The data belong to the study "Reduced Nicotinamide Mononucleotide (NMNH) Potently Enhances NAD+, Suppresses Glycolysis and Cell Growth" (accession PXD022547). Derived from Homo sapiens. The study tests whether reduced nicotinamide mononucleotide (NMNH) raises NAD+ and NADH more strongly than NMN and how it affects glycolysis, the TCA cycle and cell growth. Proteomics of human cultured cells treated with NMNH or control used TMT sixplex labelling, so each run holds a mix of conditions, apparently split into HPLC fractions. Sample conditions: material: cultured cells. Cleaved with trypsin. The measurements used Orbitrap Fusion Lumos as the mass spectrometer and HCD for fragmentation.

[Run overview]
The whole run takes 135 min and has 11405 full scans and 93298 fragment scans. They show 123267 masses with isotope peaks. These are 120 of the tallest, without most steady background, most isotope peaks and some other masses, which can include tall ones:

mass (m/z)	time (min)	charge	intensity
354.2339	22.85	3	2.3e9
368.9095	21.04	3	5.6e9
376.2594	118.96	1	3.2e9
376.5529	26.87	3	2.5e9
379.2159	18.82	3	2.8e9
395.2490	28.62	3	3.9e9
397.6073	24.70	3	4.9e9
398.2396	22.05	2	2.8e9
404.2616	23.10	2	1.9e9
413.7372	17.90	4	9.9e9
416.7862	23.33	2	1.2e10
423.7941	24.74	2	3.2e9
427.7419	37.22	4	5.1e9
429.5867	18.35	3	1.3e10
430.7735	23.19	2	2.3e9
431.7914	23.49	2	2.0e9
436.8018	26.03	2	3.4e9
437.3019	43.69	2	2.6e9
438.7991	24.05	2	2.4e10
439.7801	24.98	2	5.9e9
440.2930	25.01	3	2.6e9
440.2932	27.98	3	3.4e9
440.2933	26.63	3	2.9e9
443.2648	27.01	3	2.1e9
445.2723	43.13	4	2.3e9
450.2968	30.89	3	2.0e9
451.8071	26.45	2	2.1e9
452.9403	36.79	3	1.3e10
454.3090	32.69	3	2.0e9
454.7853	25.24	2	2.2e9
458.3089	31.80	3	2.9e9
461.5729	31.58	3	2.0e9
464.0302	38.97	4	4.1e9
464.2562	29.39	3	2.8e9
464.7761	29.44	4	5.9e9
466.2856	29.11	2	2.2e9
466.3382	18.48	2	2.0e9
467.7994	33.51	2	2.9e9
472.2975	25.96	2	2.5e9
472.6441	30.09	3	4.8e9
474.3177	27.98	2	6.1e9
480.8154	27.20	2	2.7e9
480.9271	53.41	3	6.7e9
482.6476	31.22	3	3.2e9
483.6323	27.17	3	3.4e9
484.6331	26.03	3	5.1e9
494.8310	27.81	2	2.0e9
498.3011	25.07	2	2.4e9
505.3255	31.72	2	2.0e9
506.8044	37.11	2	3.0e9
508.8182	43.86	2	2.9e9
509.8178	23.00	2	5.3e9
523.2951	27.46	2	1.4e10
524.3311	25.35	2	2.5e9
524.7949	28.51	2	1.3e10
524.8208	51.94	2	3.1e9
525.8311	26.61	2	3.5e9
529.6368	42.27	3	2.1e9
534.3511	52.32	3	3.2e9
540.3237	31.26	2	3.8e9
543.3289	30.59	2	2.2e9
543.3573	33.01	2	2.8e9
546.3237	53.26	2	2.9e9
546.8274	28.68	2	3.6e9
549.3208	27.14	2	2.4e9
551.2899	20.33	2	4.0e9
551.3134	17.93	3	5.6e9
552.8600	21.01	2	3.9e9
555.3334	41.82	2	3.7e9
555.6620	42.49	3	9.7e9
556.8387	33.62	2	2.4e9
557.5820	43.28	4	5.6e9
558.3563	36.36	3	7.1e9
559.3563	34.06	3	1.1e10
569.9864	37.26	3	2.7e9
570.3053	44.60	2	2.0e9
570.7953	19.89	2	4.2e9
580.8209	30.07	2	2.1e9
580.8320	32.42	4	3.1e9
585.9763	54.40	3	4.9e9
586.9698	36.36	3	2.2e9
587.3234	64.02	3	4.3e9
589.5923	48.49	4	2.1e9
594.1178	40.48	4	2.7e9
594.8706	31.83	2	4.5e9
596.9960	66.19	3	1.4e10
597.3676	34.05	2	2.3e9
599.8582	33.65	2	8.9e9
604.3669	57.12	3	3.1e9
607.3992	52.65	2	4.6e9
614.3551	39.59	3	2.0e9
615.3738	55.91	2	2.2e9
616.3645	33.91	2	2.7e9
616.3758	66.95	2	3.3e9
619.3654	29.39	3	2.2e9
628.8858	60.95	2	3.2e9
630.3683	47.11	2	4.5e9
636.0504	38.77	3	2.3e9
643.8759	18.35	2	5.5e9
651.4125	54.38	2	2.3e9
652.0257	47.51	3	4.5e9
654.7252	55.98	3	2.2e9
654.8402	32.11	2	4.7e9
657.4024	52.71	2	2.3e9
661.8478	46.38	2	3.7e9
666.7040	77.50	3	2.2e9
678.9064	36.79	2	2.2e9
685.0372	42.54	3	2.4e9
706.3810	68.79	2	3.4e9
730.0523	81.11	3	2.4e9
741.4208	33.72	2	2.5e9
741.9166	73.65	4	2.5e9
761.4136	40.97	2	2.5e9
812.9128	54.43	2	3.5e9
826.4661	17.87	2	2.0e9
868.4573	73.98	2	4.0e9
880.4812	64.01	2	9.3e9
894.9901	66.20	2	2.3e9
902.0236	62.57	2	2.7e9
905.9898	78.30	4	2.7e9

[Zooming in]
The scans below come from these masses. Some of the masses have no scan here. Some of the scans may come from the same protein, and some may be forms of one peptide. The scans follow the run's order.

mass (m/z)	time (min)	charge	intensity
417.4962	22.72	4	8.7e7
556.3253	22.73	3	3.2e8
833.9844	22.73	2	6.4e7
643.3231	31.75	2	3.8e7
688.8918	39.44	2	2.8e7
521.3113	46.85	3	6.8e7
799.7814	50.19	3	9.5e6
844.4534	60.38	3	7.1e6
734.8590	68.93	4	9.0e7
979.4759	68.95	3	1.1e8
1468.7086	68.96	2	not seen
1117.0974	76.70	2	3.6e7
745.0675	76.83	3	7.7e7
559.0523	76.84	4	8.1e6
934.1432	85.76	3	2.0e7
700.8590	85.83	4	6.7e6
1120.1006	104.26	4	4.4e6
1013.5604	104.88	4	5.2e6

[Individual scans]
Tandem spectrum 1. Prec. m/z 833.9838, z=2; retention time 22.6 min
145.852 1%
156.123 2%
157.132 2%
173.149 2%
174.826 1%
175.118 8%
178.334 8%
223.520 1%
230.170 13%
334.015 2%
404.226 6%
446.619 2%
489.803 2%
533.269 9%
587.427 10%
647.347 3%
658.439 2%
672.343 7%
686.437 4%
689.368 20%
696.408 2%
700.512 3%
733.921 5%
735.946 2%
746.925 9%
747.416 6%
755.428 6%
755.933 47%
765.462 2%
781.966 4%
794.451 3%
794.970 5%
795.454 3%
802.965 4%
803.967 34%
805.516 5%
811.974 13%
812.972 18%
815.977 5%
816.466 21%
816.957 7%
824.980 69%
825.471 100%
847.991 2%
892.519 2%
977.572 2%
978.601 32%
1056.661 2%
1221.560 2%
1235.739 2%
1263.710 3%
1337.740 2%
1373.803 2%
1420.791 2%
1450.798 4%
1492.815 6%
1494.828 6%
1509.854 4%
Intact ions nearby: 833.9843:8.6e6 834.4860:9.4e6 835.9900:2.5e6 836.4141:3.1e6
Top candidate: [+229.1629]-K[+229.1629]IYDREQTR, 99%
From: Ras GTPase-activating-like protein IQGAP1 (IQGAP1, P46940)
Ions assigned:
p-NH3++	825.471
p-H2O++	824.980
b4+	978.601
y5+	689.368
cleaved tag	230.170
b1+	587.427
b8++	746.925
y4+	533.269
y1+	175.118
y5-NH3+	672.343
y3+	404.226
b2+	700.512
b7++	696.408
b4++	489.803
b7-H2O+	1373.803

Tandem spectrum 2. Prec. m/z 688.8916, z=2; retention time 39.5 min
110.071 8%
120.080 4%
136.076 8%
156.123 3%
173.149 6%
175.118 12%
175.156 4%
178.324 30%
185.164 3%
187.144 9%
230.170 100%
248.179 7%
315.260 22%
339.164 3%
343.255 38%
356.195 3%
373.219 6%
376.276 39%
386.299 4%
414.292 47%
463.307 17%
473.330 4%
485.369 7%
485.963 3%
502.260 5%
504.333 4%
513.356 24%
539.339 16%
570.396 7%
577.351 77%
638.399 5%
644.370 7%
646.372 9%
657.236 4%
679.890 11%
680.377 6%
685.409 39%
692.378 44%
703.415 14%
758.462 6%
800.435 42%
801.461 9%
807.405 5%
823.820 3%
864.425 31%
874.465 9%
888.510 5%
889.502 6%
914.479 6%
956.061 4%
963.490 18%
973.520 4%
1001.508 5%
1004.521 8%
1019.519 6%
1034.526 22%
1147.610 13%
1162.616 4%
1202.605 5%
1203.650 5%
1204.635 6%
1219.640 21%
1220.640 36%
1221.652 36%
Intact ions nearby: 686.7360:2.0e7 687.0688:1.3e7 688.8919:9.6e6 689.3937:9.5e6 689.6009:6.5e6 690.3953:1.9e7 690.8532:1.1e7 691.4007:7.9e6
Top candidate: [+229.1629]-LAVGDN[+0.9840]NSK[+229.1629], 99%
From: Ras GTPase-activating-like protein IQGAP1 (IQGAP1, P46940)
Ions assigned:
cleaved tag	230.170
y3+	577.351
b2+	414.292
y4+	692.378
b6+	800.435
y1+	376.276
b5+	685.409
b1+	343.255
y6+	864.425
b3+	513.356
a1+	315.260
y8+	1034.526
y7+	963.490
y2+	463.307
p-H2O++	679.890
a3+	485.369
p-NH3++	680.377
b7+	914.479
b8+	1001.508
y5+	807.405
a2+	386.299
a8+	973.520

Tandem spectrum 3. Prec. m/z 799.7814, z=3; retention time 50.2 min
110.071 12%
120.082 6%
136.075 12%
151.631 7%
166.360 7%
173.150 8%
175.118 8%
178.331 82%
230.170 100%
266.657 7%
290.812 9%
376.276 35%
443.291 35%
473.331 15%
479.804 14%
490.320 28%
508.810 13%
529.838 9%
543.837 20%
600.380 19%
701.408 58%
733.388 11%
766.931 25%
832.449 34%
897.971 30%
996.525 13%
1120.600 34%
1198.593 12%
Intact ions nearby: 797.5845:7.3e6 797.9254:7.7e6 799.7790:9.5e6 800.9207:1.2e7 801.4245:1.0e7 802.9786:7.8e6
Top candidate: [+229.1629]-KNK[+229.1629]EQLSDMMMINK[+229.1629], 80%; K[+229.1629]NK[+229.1629]EQLSDMMMINK[+229.1629], 20%
From: Ras GTPase-activating-like protein IQGAP1 (IQGAP1, P46940)
Ions assigned for the leading candidate:
cleaved tag	230.170
b8++	701.408
y1+	376.276
b10++	832.449
b11++	897.971
y2+	490.320
b9++	766.931
b5++	543.837
b6++	600.380
b4++	479.804
y6+	996.525
y8+	1198.593

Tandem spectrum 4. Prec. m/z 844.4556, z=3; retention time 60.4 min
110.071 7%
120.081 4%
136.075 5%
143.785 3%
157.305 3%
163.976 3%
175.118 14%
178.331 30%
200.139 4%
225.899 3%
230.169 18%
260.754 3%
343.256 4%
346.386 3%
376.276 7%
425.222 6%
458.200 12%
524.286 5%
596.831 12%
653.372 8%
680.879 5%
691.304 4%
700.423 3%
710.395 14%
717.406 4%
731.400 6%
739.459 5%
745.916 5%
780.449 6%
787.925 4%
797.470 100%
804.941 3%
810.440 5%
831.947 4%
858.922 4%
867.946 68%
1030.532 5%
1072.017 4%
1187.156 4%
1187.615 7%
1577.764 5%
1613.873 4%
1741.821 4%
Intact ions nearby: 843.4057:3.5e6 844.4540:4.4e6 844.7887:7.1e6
Top candidate: ARDDYK[+229.1629]TLINAEDPPMVVVR, 99%
From: Ras GTPase-activating-like protein IQGAP1 (IQGAP1, P46940)
Ions assigned:
y7+	797.470
b13++	867.946
cleaved tag	230.169
b10++	710.395
y1+	175.118
b8++	596.831
b4+	458.200
b9++	653.372
internal-PPMV	425.222
y7-NH3+	780.449
b16++	1030.532
imm Y	136.075
b12++	810.440
b11++	745.916
y6+	700.423

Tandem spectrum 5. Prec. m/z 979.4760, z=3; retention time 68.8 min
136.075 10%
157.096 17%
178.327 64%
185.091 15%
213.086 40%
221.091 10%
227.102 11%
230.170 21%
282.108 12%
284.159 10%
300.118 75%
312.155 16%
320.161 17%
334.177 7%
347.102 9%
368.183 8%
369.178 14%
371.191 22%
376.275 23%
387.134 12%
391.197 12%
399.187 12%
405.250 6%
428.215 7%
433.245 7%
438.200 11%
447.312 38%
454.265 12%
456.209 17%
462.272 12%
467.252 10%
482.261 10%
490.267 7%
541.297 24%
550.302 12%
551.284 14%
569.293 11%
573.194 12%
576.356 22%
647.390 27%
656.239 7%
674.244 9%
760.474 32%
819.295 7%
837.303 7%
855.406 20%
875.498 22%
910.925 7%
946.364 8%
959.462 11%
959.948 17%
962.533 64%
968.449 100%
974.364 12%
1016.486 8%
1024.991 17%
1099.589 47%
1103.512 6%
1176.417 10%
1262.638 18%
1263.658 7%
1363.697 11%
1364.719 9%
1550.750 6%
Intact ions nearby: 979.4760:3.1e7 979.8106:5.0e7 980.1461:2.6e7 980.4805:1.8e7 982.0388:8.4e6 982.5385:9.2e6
Top candidate: SPDVGLYGVIPEC[+57.0215]GETYHSDLAEAK[+229.1629], 99%
From: Ras GTPase-activating-like protein IQGAP1 (IQGAP1, P46940)
Ions assigned:
y15++	968.449
b3+	300.118
y7+	962.533
y8+	1099.589
internal-PD	213.086
y2+	447.312
y5+	760.474
y4+	647.390
y8-H2O++	541.297
y1+	376.275
y3+	576.356
a4+	371.191
y6+	875.498
cleaved tag	230.170
y13++	855.406
y9+	1262.638
y16++	1024.991
internal-YGV	320.161
b5+	456.209
a2+	157.096
y15-NH3++	959.948
internal-PDV	312.155
b2+	185.091
b6-H2O+	551.284
internal-PDVG	369.178
internal-PEC[+57.0215]	387.134
internal-PEC[+57.0215]GE	573.194
y8++	550.302
b4+	399.187
b3-H2O+	282.108
internal-GLYG	391.197
internal-PE	227.102
b6+	569.293
y10+	1363.697
b5-H2O+	438.200
imm Y	136.075
internal-PDVGL	482.261
internal-YG	221.091
internal-PEC[+57.0215]GET	674.244
internal-EC[+57.0215]G	347.102
y16-NH3++	1016.486
a5+	428.215
internal-GLY	334.177
y14-H2O++	910.925
internal-VGLY	433.245

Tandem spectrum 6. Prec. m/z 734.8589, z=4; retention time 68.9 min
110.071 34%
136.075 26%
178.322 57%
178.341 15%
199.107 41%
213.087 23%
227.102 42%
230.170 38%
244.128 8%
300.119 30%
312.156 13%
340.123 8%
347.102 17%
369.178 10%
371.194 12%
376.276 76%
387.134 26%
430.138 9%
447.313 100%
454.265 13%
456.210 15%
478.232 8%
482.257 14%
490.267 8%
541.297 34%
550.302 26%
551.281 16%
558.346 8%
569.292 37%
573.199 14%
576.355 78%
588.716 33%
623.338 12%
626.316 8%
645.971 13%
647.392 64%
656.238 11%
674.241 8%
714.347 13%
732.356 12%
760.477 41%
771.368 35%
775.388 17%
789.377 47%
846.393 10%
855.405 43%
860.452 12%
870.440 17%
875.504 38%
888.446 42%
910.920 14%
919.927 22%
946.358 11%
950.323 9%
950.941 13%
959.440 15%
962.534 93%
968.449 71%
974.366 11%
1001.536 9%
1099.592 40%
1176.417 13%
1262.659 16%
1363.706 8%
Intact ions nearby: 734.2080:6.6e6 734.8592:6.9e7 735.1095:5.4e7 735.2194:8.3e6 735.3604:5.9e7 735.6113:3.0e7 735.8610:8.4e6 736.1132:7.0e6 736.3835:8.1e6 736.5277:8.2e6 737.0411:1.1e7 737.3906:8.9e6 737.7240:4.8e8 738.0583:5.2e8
Same neutral mass as scan 5, in a different charge state and at about the same time. Recurring here: scan 5's y6+, y7+, y8+, y8++, y9+, y10+, y13++ and y15++.
Top candidate: SPDVGLYGVIPEC[+57.0215]GETYHSDLAEAK[+229.1629], 98%
From: Ras GTPase-activating-like protein IQGAP1 (IQGAP1, P46940)
Ions assigned:
y2+	447.313
y7+	962.534
y3+	576.355
y1+	376.276
y15++	968.449
y4+	647.392
b8+	789.377
y13++	855.405
internal-PE	227.102
b9+	888.446
internal-PE-CO	199.107
y5+	760.477
y8+	1099.592
cleaved tag	230.170
y6+	875.504
b6+	569.292
b8-H2O+	771.368
y8-H2O++	541.297
imm H	110.071
b3+	300.119
imm Y	136.075
internal-PEC[+57.0215]	387.134
y8++	550.302
internal-PD	213.087
y14++	919.927
y12++	775.388
b9-H2O+	870.440
internal-EC[+57.0215]G	347.102
y9+	1262.659
b6-H2O+	551.281
b5+	456.210
y15-H2O++	959.440
y14-H2O++	910.920
internal-PEC[+57.0215]GE	573.199
y15+++	645.971
internal-PDV	312.156
b7-H2O+	714.347
b7+	732.356
a9+	860.452
internal-PDVG	369.178
y13-H2O++	846.393
b10+	1001.536
y3-H2O+	558.346
internal-HSD	340.123
y10+	1363.706
internal-PEC[+57.0215]GET	674.241

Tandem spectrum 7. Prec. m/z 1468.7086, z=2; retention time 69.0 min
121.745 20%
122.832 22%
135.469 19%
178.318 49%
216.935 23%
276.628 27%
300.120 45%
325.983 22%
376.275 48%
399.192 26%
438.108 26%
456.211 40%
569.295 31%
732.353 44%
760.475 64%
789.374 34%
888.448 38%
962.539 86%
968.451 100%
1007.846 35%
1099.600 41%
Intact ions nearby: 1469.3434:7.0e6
The same neutral mass as scan 5, at another charge and at about the same time. Recurring here: scan 5's b4+, b5+, b6+, y1+, y5+, y7+, y8+ and y15++.
Top candidate: SPDVGLYGVIPEC[+57.0215]GETYHSDLAEAK[+229.1629], 99%
From: Ras GTPase-activating-like protein IQGAP1 (IQGAP1, P46940)
Ions assigned:
y15++	968.451
y7+	962.539
y5+	760.475
y1+	376.275
b3+	300.120
b7+	732.353
y8+	1099.600
b5+	456.211
b9+	888.448
b8+	789.374
b6+	569.295
b4+	399.192

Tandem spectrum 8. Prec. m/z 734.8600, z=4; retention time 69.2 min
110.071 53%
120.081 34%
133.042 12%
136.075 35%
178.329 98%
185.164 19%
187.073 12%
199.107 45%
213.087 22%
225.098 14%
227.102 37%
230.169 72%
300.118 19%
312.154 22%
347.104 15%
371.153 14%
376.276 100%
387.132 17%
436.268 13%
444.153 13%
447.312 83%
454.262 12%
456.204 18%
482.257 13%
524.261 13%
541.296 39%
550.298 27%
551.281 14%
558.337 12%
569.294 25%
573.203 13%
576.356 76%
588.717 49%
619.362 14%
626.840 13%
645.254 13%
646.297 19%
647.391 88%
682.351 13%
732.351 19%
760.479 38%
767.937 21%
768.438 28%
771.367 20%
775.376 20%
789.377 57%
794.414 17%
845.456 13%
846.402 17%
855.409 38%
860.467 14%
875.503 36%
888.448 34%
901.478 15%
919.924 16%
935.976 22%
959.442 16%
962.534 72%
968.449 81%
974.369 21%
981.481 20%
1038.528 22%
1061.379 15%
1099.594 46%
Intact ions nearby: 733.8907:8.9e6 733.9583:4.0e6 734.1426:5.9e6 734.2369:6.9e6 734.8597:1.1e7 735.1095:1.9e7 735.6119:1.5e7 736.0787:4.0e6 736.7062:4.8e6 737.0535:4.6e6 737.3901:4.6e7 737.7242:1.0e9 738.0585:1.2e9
The same precursor as scan 6 and at about the same time. Recurring here: scan 6's y5+, y6+, y7+, y8+, y8++, y13++, y14++ and y15++.
Top candidate: SPDVGLYGVIPEC[+57.0215]GETYHSDLAEAK[+229.1629], 99%
From: Ras GTPase-activating-like protein IQGAP1 (IQGAP1, P46940)
Ions assigned:
y1+	376.276
y4+	647.391
y2+	447.312
y15++	968.449
y3+	576.356
y7+	962.534
cleaved tag	230.169
b8+	789.377
imm H	110.071
y8+	1099.594
internal-PE-CO	199.107
y8-H2O++	541.296
y13++	855.409
y5+	760.479
internal-PE	227.102
y6+	875.503
imm Y	136.075
b9+	888.448
y8++	550.298
b6+	569.294
internal-PD	213.087
internal-PDV	312.154
b8-H2O+	771.367
b7+	732.351
b3+	300.118
b5+	456.204
y13-H2O++	846.402
internal-PEC[+57.0215]	387.132
y15-H2O++	959.442
y14++	919.924
internal-EC[+57.0215]G	347.104
b6-H2O+	551.281
internal-HS	225.098
internal-PEC[+57.0215]G	444.153
y10++	682.351
internal-PDVGL	482.257
y3-H2O+	558.337
imm C(cam)	133.042

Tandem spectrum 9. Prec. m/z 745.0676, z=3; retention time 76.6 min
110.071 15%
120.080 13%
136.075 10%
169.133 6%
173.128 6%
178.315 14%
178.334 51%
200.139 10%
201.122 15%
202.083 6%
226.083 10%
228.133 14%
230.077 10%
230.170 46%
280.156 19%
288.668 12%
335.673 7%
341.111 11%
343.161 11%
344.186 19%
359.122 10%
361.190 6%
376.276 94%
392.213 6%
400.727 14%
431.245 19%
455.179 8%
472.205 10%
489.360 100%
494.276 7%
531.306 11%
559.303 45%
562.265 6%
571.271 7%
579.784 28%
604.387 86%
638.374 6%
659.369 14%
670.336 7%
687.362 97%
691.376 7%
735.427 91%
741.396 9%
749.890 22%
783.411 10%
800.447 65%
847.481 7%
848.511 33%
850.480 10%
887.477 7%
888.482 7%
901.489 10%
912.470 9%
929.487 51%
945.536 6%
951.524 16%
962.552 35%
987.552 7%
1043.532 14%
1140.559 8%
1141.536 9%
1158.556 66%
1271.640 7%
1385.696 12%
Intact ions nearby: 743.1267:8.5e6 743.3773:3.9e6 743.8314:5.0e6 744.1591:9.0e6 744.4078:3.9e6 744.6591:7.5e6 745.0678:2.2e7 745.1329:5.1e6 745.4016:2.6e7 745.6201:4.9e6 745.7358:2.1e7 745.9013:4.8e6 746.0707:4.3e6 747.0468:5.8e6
Top candidate: [+229.1629]-SNQQLENDLNLMDIK[+229.1629], 99%
From: Ras GTPase-activating-like protein IQGAP1 (IQGAP1, P46940)
Ions assigned:
y2+	489.360
b4+	687.362
y1+	376.276
y4+	735.427
y3+	604.387
b8+	1158.556
b5+	800.447
b6+	929.487
cleaved tag	230.170
b3+	559.303
y6+	962.552
y5+	848.511
b2+	431.245
a4+	659.369
b7+	1043.532
internal-LN	228.133
b10+	1385.696
a3+	531.306
internal-END-H2O	341.111
internal-NDL	343.161
a6+	901.489
internal-END	359.122
internal-LEND	472.205
internal-ND	230.077
internal-LN-CO	200.139
b8-NH3+	1141.536
b6-NH3+	912.470
b9+	1271.640
b4-NH3+	670.336
internal-ND-CO	202.083
y6-NH3+	945.536

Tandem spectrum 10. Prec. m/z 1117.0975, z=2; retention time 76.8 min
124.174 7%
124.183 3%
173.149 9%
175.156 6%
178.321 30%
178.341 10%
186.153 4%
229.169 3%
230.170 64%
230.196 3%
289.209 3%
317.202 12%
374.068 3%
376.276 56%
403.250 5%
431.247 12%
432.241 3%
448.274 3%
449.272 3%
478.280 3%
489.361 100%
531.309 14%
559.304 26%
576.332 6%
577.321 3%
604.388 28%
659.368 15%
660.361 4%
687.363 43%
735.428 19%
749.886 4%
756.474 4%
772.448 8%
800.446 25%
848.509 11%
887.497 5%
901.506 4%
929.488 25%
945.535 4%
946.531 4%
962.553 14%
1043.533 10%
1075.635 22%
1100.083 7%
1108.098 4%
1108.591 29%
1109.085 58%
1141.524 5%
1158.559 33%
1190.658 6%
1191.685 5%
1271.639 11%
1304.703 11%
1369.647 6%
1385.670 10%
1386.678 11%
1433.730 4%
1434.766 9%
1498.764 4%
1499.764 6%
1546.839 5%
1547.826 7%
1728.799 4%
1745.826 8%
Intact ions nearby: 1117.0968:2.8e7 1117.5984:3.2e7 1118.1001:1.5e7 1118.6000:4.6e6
Same neutral mass as scan 9, in a different charge state and at about the same time. Shared peaks include that scan's b9+, b10+, y1+, y2+, y3+, y4+, y5+ and y6+.
Top candidate: [+229.1629]-SNQQLENDLNLMDIK[+229.1629], 99%
From: Ras GTPase-activating-like protein IQGAP1 (IQGAP1, P46940)
Ions assigned:
y2+	489.361
cleaved tag	230.170
p-NH3++ iso1	1109.085
y1+	376.276
b4+	687.363
b8+	1158.559
p-NH3++	1108.591
y3+	604.388
b3+	559.304
b5+	800.446
b6+	929.488
y7+	1075.635
y4+	735.428
a4+	659.368
y6+	962.553
a3+	531.309
b2+	431.247
b1+	317.202
b10+ iso1	1386.678
y9+	1304.703
y5+	848.509
b9+	1271.639
b10+	1385.670
b7+	1043.533
a5+	772.448
y8+	1190.658
b11+ iso1	1499.764
a2+	403.250
b8-NH3+	1141.524
y11+	1546.839
b11+	1498.764
p-H2O++	1108.098
y6-NH3+ iso1	946.531
y6-NH3+	945.535
a1+	289.209

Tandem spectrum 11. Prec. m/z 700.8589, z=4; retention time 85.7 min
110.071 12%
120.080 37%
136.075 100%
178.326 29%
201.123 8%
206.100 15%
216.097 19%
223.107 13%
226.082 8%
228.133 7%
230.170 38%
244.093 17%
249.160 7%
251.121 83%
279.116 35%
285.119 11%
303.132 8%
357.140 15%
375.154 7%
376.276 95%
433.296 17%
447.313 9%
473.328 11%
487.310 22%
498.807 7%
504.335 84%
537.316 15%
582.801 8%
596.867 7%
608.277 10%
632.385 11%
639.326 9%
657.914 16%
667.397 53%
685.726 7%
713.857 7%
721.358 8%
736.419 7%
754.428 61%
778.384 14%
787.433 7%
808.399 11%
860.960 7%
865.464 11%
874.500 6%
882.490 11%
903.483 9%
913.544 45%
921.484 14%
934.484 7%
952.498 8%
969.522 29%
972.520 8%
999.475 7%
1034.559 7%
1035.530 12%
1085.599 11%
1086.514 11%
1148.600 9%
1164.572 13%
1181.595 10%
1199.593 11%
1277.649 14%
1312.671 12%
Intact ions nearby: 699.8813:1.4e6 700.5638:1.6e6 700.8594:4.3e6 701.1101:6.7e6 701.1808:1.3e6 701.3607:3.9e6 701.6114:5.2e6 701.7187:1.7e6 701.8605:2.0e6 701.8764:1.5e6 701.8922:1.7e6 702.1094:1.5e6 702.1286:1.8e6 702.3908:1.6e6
Top candidate: MFLGDNAHLSIINEYLSQSYQK[+229.1629], 99%
From: Ras GTPase-activating-like protein IQGAP1 (IQGAP1, P46940)
Ions assigned:
imm Y	136.075
y1+	376.276
y2+	504.335
a2+	251.121
y4+	754.428
y3+	667.397
cleaved tag	230.170
imm F	120.080
b2+	279.116
y6+	969.522
y2-NH3+	487.310
internal-SQ	216.097
internal-NE	244.093
b14++	778.384
imm H	110.071
b12+	1312.671
internal-SQS-H2O	285.119
y5-NH3+	865.464
b10+	1086.514
b11+	1199.593
y5+	882.490
internal-NE-H2O	226.082
internal-SQS	303.132
y6-NH3+	952.498
internal-LS	201.123
b9+	999.475
y4-H2O+	736.419
b13++	713.857
internal-IN	228.133

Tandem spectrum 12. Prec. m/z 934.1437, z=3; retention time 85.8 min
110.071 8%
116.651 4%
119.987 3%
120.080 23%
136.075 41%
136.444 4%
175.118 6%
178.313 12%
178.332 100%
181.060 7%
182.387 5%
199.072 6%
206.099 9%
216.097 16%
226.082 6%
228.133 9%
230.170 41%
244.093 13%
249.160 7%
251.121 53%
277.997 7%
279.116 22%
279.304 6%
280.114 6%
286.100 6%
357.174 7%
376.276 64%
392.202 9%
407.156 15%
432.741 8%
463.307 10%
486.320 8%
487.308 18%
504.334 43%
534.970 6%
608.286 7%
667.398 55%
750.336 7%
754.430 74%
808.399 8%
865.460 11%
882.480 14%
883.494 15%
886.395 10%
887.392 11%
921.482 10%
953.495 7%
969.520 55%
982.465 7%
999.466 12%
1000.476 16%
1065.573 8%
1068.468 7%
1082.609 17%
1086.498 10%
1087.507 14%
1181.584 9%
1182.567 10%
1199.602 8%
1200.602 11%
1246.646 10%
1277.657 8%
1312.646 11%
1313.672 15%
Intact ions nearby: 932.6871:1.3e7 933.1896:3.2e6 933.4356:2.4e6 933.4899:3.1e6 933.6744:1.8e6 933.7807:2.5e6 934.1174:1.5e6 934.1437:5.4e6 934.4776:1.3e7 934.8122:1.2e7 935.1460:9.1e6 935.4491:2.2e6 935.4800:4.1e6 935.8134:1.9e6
The same neutral mass as scan 11, in a different charge state and at about the same time. The peaks in common include scan 11's b11+, b12+, y1+, y2+, y3+, y4+, y5+ and y6+.
Top candidate: MFLGDNAHLSIINEYLSQSYQK[+229.1629], 99%
From: Ras GTPase-activating-like protein IQGAP1 (IQGAP1, P46940)
Ions assigned:
y4+	754.430
y1+	376.276
y3+	667.398
y6+	969.520
a2+	251.121
y2+	504.334
imm Y	136.075
cleaved tag	230.170
imm F	120.080
b2+	279.116
y2-NH3+	487.308
y7+	1082.609
internal-SQ	216.097
internal-NEY	407.156
y5+	882.480
b10+ iso1	1087.507
internal-NE	244.093
b9+	999.466
b8+ iso1	887.392
b11+ iso1	1200.602
y5-NH3+	865.460
b12+	1312.646
b8+	886.395
b10+	1086.498
b11-NH3+	1182.567
b11-H2O+	1181.584
internal-IN	228.133
b3+	392.202
imm H	110.071
b11+	1199.602
y2-H2O+	486.320
y7-NH3+	1065.573
y5-H2O++	432.741
internal-INE	357.174
internal-NE-H2O	226.082

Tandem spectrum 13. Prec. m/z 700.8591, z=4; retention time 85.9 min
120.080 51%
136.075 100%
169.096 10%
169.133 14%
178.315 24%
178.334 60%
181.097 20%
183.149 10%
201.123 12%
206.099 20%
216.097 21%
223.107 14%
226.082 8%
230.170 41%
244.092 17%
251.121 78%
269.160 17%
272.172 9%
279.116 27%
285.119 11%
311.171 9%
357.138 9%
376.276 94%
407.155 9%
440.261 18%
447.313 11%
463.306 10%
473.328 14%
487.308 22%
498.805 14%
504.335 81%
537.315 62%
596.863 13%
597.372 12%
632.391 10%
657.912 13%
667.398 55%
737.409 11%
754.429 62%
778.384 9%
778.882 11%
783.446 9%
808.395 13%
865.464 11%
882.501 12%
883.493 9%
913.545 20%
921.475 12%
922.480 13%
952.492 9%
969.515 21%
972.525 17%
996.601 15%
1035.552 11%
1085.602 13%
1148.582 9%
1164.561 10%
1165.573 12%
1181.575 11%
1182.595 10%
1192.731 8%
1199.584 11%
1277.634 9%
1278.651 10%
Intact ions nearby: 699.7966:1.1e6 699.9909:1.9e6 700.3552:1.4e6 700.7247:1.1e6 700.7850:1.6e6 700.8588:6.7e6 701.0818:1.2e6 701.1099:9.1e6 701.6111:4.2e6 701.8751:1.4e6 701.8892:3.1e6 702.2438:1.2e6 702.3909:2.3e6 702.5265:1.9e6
Same precursor as scan 11 and at about the same time. Shared peaks include that scan's b2+, b11+, b14++, y1+, y2+, y3+, y4+ and y6+.
Top candidate: MFLGDNAHLSIINEYLSQSYQK[+229.1629], 90%
From: Ras GTPase-activating-like protein IQGAP1 (IQGAP1, P46940)
Ions assigned:
imm Y	136.075
y1+	376.276
y2+	504.335
a2+	251.121
y4+	754.429
y3+	667.398
imm F	120.080
cleaved tag	230.170
b2+	279.116
y2-NH3+	487.308
y6+	969.515
internal-SQ	216.097
internal-NE	244.092
internal-LS	201.123
b11-H2O+	1181.575
b14++ iso1	778.882
y5-NH3+	865.464
y4-NH3+	737.409
b11+	1199.584
internal-NEY	407.155
y6-NH3+	952.492
b14++	778.384
internal-NE-H2O	226.082

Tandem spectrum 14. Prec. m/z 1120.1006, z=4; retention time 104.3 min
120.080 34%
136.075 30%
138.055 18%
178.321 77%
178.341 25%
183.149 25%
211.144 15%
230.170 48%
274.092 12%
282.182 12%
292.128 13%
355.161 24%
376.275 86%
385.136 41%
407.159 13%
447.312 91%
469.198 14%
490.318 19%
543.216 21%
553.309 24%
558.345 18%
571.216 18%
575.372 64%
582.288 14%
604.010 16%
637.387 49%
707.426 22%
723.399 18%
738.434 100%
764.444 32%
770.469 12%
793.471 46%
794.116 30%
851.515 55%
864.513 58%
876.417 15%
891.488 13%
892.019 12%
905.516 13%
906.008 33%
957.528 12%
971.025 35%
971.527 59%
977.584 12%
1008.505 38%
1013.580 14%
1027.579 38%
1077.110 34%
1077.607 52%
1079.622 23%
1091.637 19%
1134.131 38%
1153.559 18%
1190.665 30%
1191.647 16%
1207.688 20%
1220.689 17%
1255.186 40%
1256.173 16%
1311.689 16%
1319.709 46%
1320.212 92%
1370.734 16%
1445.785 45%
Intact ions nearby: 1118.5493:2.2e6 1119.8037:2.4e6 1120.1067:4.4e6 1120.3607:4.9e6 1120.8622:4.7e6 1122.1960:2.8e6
Top candidate: RIPADTFAALK[+229.1629]NPNAMLVNLEEPLASTYQDILYQAK[+229.1629], 90%
From: Ras GTPase-activating-like protein IQGAP1 (IQGAP1, P46940)
Ions assigned:
y4+	738.434
b22++ iso1	1320.212
y2+	447.312
y1+	376.275
y3+	575.372
b16++ iso1	971.527
y5+	851.515
b18++ iso1	1077.607
cleaved tag	230.170
b22++	1319.709
b21++	1255.186
b19++	1134.131
b17++	1027.579
b16++	971.025
b18++	1077.110
imm F	120.080
b12++	764.444
b20+++	794.116
b20++	1190.665
imm Y	136.075
internal-IP-CO	183.149
b5+	553.309
y7+	1079.622
b11++	707.426
y8+	1207.688
y3-NH3+	558.345
y9+	1370.734
b15+++	604.010
internal-IP	211.144
internal-YQ	292.128
b15++	905.516
internal-YQD	407.159
internal-IPA	282.182

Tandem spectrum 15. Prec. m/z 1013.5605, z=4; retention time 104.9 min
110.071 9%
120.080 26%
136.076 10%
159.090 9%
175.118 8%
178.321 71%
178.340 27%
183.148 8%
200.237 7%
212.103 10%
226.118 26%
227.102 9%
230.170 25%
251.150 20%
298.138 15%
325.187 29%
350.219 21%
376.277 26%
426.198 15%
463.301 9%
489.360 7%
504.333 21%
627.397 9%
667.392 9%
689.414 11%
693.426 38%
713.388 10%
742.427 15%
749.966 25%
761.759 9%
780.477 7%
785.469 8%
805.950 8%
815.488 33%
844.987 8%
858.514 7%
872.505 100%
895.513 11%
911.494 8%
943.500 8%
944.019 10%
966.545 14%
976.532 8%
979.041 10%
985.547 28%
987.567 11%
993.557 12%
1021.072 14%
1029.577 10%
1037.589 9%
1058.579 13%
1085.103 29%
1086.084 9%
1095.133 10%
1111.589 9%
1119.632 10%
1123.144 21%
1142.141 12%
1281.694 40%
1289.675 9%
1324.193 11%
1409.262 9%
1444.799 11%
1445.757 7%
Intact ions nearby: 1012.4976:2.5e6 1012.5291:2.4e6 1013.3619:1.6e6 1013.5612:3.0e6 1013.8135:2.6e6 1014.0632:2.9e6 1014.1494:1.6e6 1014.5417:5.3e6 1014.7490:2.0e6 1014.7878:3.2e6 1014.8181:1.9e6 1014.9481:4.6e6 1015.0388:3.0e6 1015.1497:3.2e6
Top candidate: [+229.1629]-GVAEK[+229.1629]TVLELMNPEAQLPQVYPFAADLYQK[+229.1629] via the M+1 peak, 99%
From: Ras GTPase-activating-like protein IQGAP1 (IQGAP1, P46940)
Ions assigned:
b12++	872.505
y9+	1281.694
b9++	693.426
b11++	815.488
b16++	1085.103
internal-PQV	325.187
b14++	985.547
internal-PQ	226.118
y1+	376.277
imm F	120.080
cleaved tag	230.170
b10++	749.966
y2+	504.333
internal-PEA	298.138
internal-PEAQ	426.198
b15++	1021.072
y6+	966.545
y21-H2O++	1324.193
y5+	895.513
internal-NP	212.103
imm Y	136.076
y3+	667.392
y7+	1037.589
b5-H2O++	463.301
internal-PE	227.102
b14-H2O++	976.532
y23-NH3++	1445.757
y4+	780.477

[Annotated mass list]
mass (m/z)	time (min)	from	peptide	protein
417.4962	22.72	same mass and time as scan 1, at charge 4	[+229.1629]-K[+229.1629]IYDREQTR	IQGAP1
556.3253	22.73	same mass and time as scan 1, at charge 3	[+229.1629]-K[+229.1629]IYDREQTR	IQGAP1
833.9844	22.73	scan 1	[+229.1629]-K[+229.1629]IYDREQTR	IQGAP1
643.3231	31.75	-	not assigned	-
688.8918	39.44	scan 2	[+229.1629]-LAVGDN[+0.9840]NSK[+229.1629]	IQGAP1
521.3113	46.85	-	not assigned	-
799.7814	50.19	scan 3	[+229.1629]-KNK[+229.1629]EQLSDMMMINK[+229.1629] (site uncertain)	IQGAP1
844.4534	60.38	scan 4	ARDDYK[+229.1629]TLINAEDPPMVVVR	IQGAP1
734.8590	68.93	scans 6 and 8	SPDVGLYGVIPEC[+57.0215]GETYHSDLAEAK[+229.1629]	IQGAP1
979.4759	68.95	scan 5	SPDVGLYGVIPEC[+57.0215]GETYHSDLAEAK[+229.1629]	IQGAP1
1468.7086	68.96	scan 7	SPDVGLYGVIPEC[+57.0215]GETYHSDLAEAK[+229.1629]	IQGAP1
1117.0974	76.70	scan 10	[+229.1629]-SNQQLENDLNLMDIK[+229.1629]	IQGAP1
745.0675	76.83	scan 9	[+229.1629]-SNQQLENDLNLMDIK[+229.1629]	IQGAP1
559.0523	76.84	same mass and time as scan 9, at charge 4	[+229.1629]-SNQQLENDLNLMDIK[+229.1629]	IQGAP1
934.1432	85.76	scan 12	MFLGDNAHLSIINEYLSQSYQK[+229.1629]	IQGAP1
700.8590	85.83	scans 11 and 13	MFLGDNAHLSIINEYLSQSYQK[+229.1629]	IQGAP1
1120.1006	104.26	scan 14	RIPADTFAALK[+229.1629]NPNAMLVNLEEPLASTYQDILYQAK[+229.1629]	IQGAP1
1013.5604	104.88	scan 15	[+229.1629]-GVAEK[+229.1629]TVLELMNPEAQLPQVYPFAADLYQK[+229.1629] via the M+1 peak	IQGAP1

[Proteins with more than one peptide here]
- Scans 1, 2, 3, 4, 5, 6, 7, 8, 9, 10, 11, 12, 13, 14 and 15: 9 peptides of Ras GTPase-activating-like protein IQGAP1 (IQGAP1, P46940). These scans cover residues 94-102, 231-266, 402-431, 648-672, 676-684, 851-870, 902-916, 940-953 and 1240-1261 of its 1657 residues.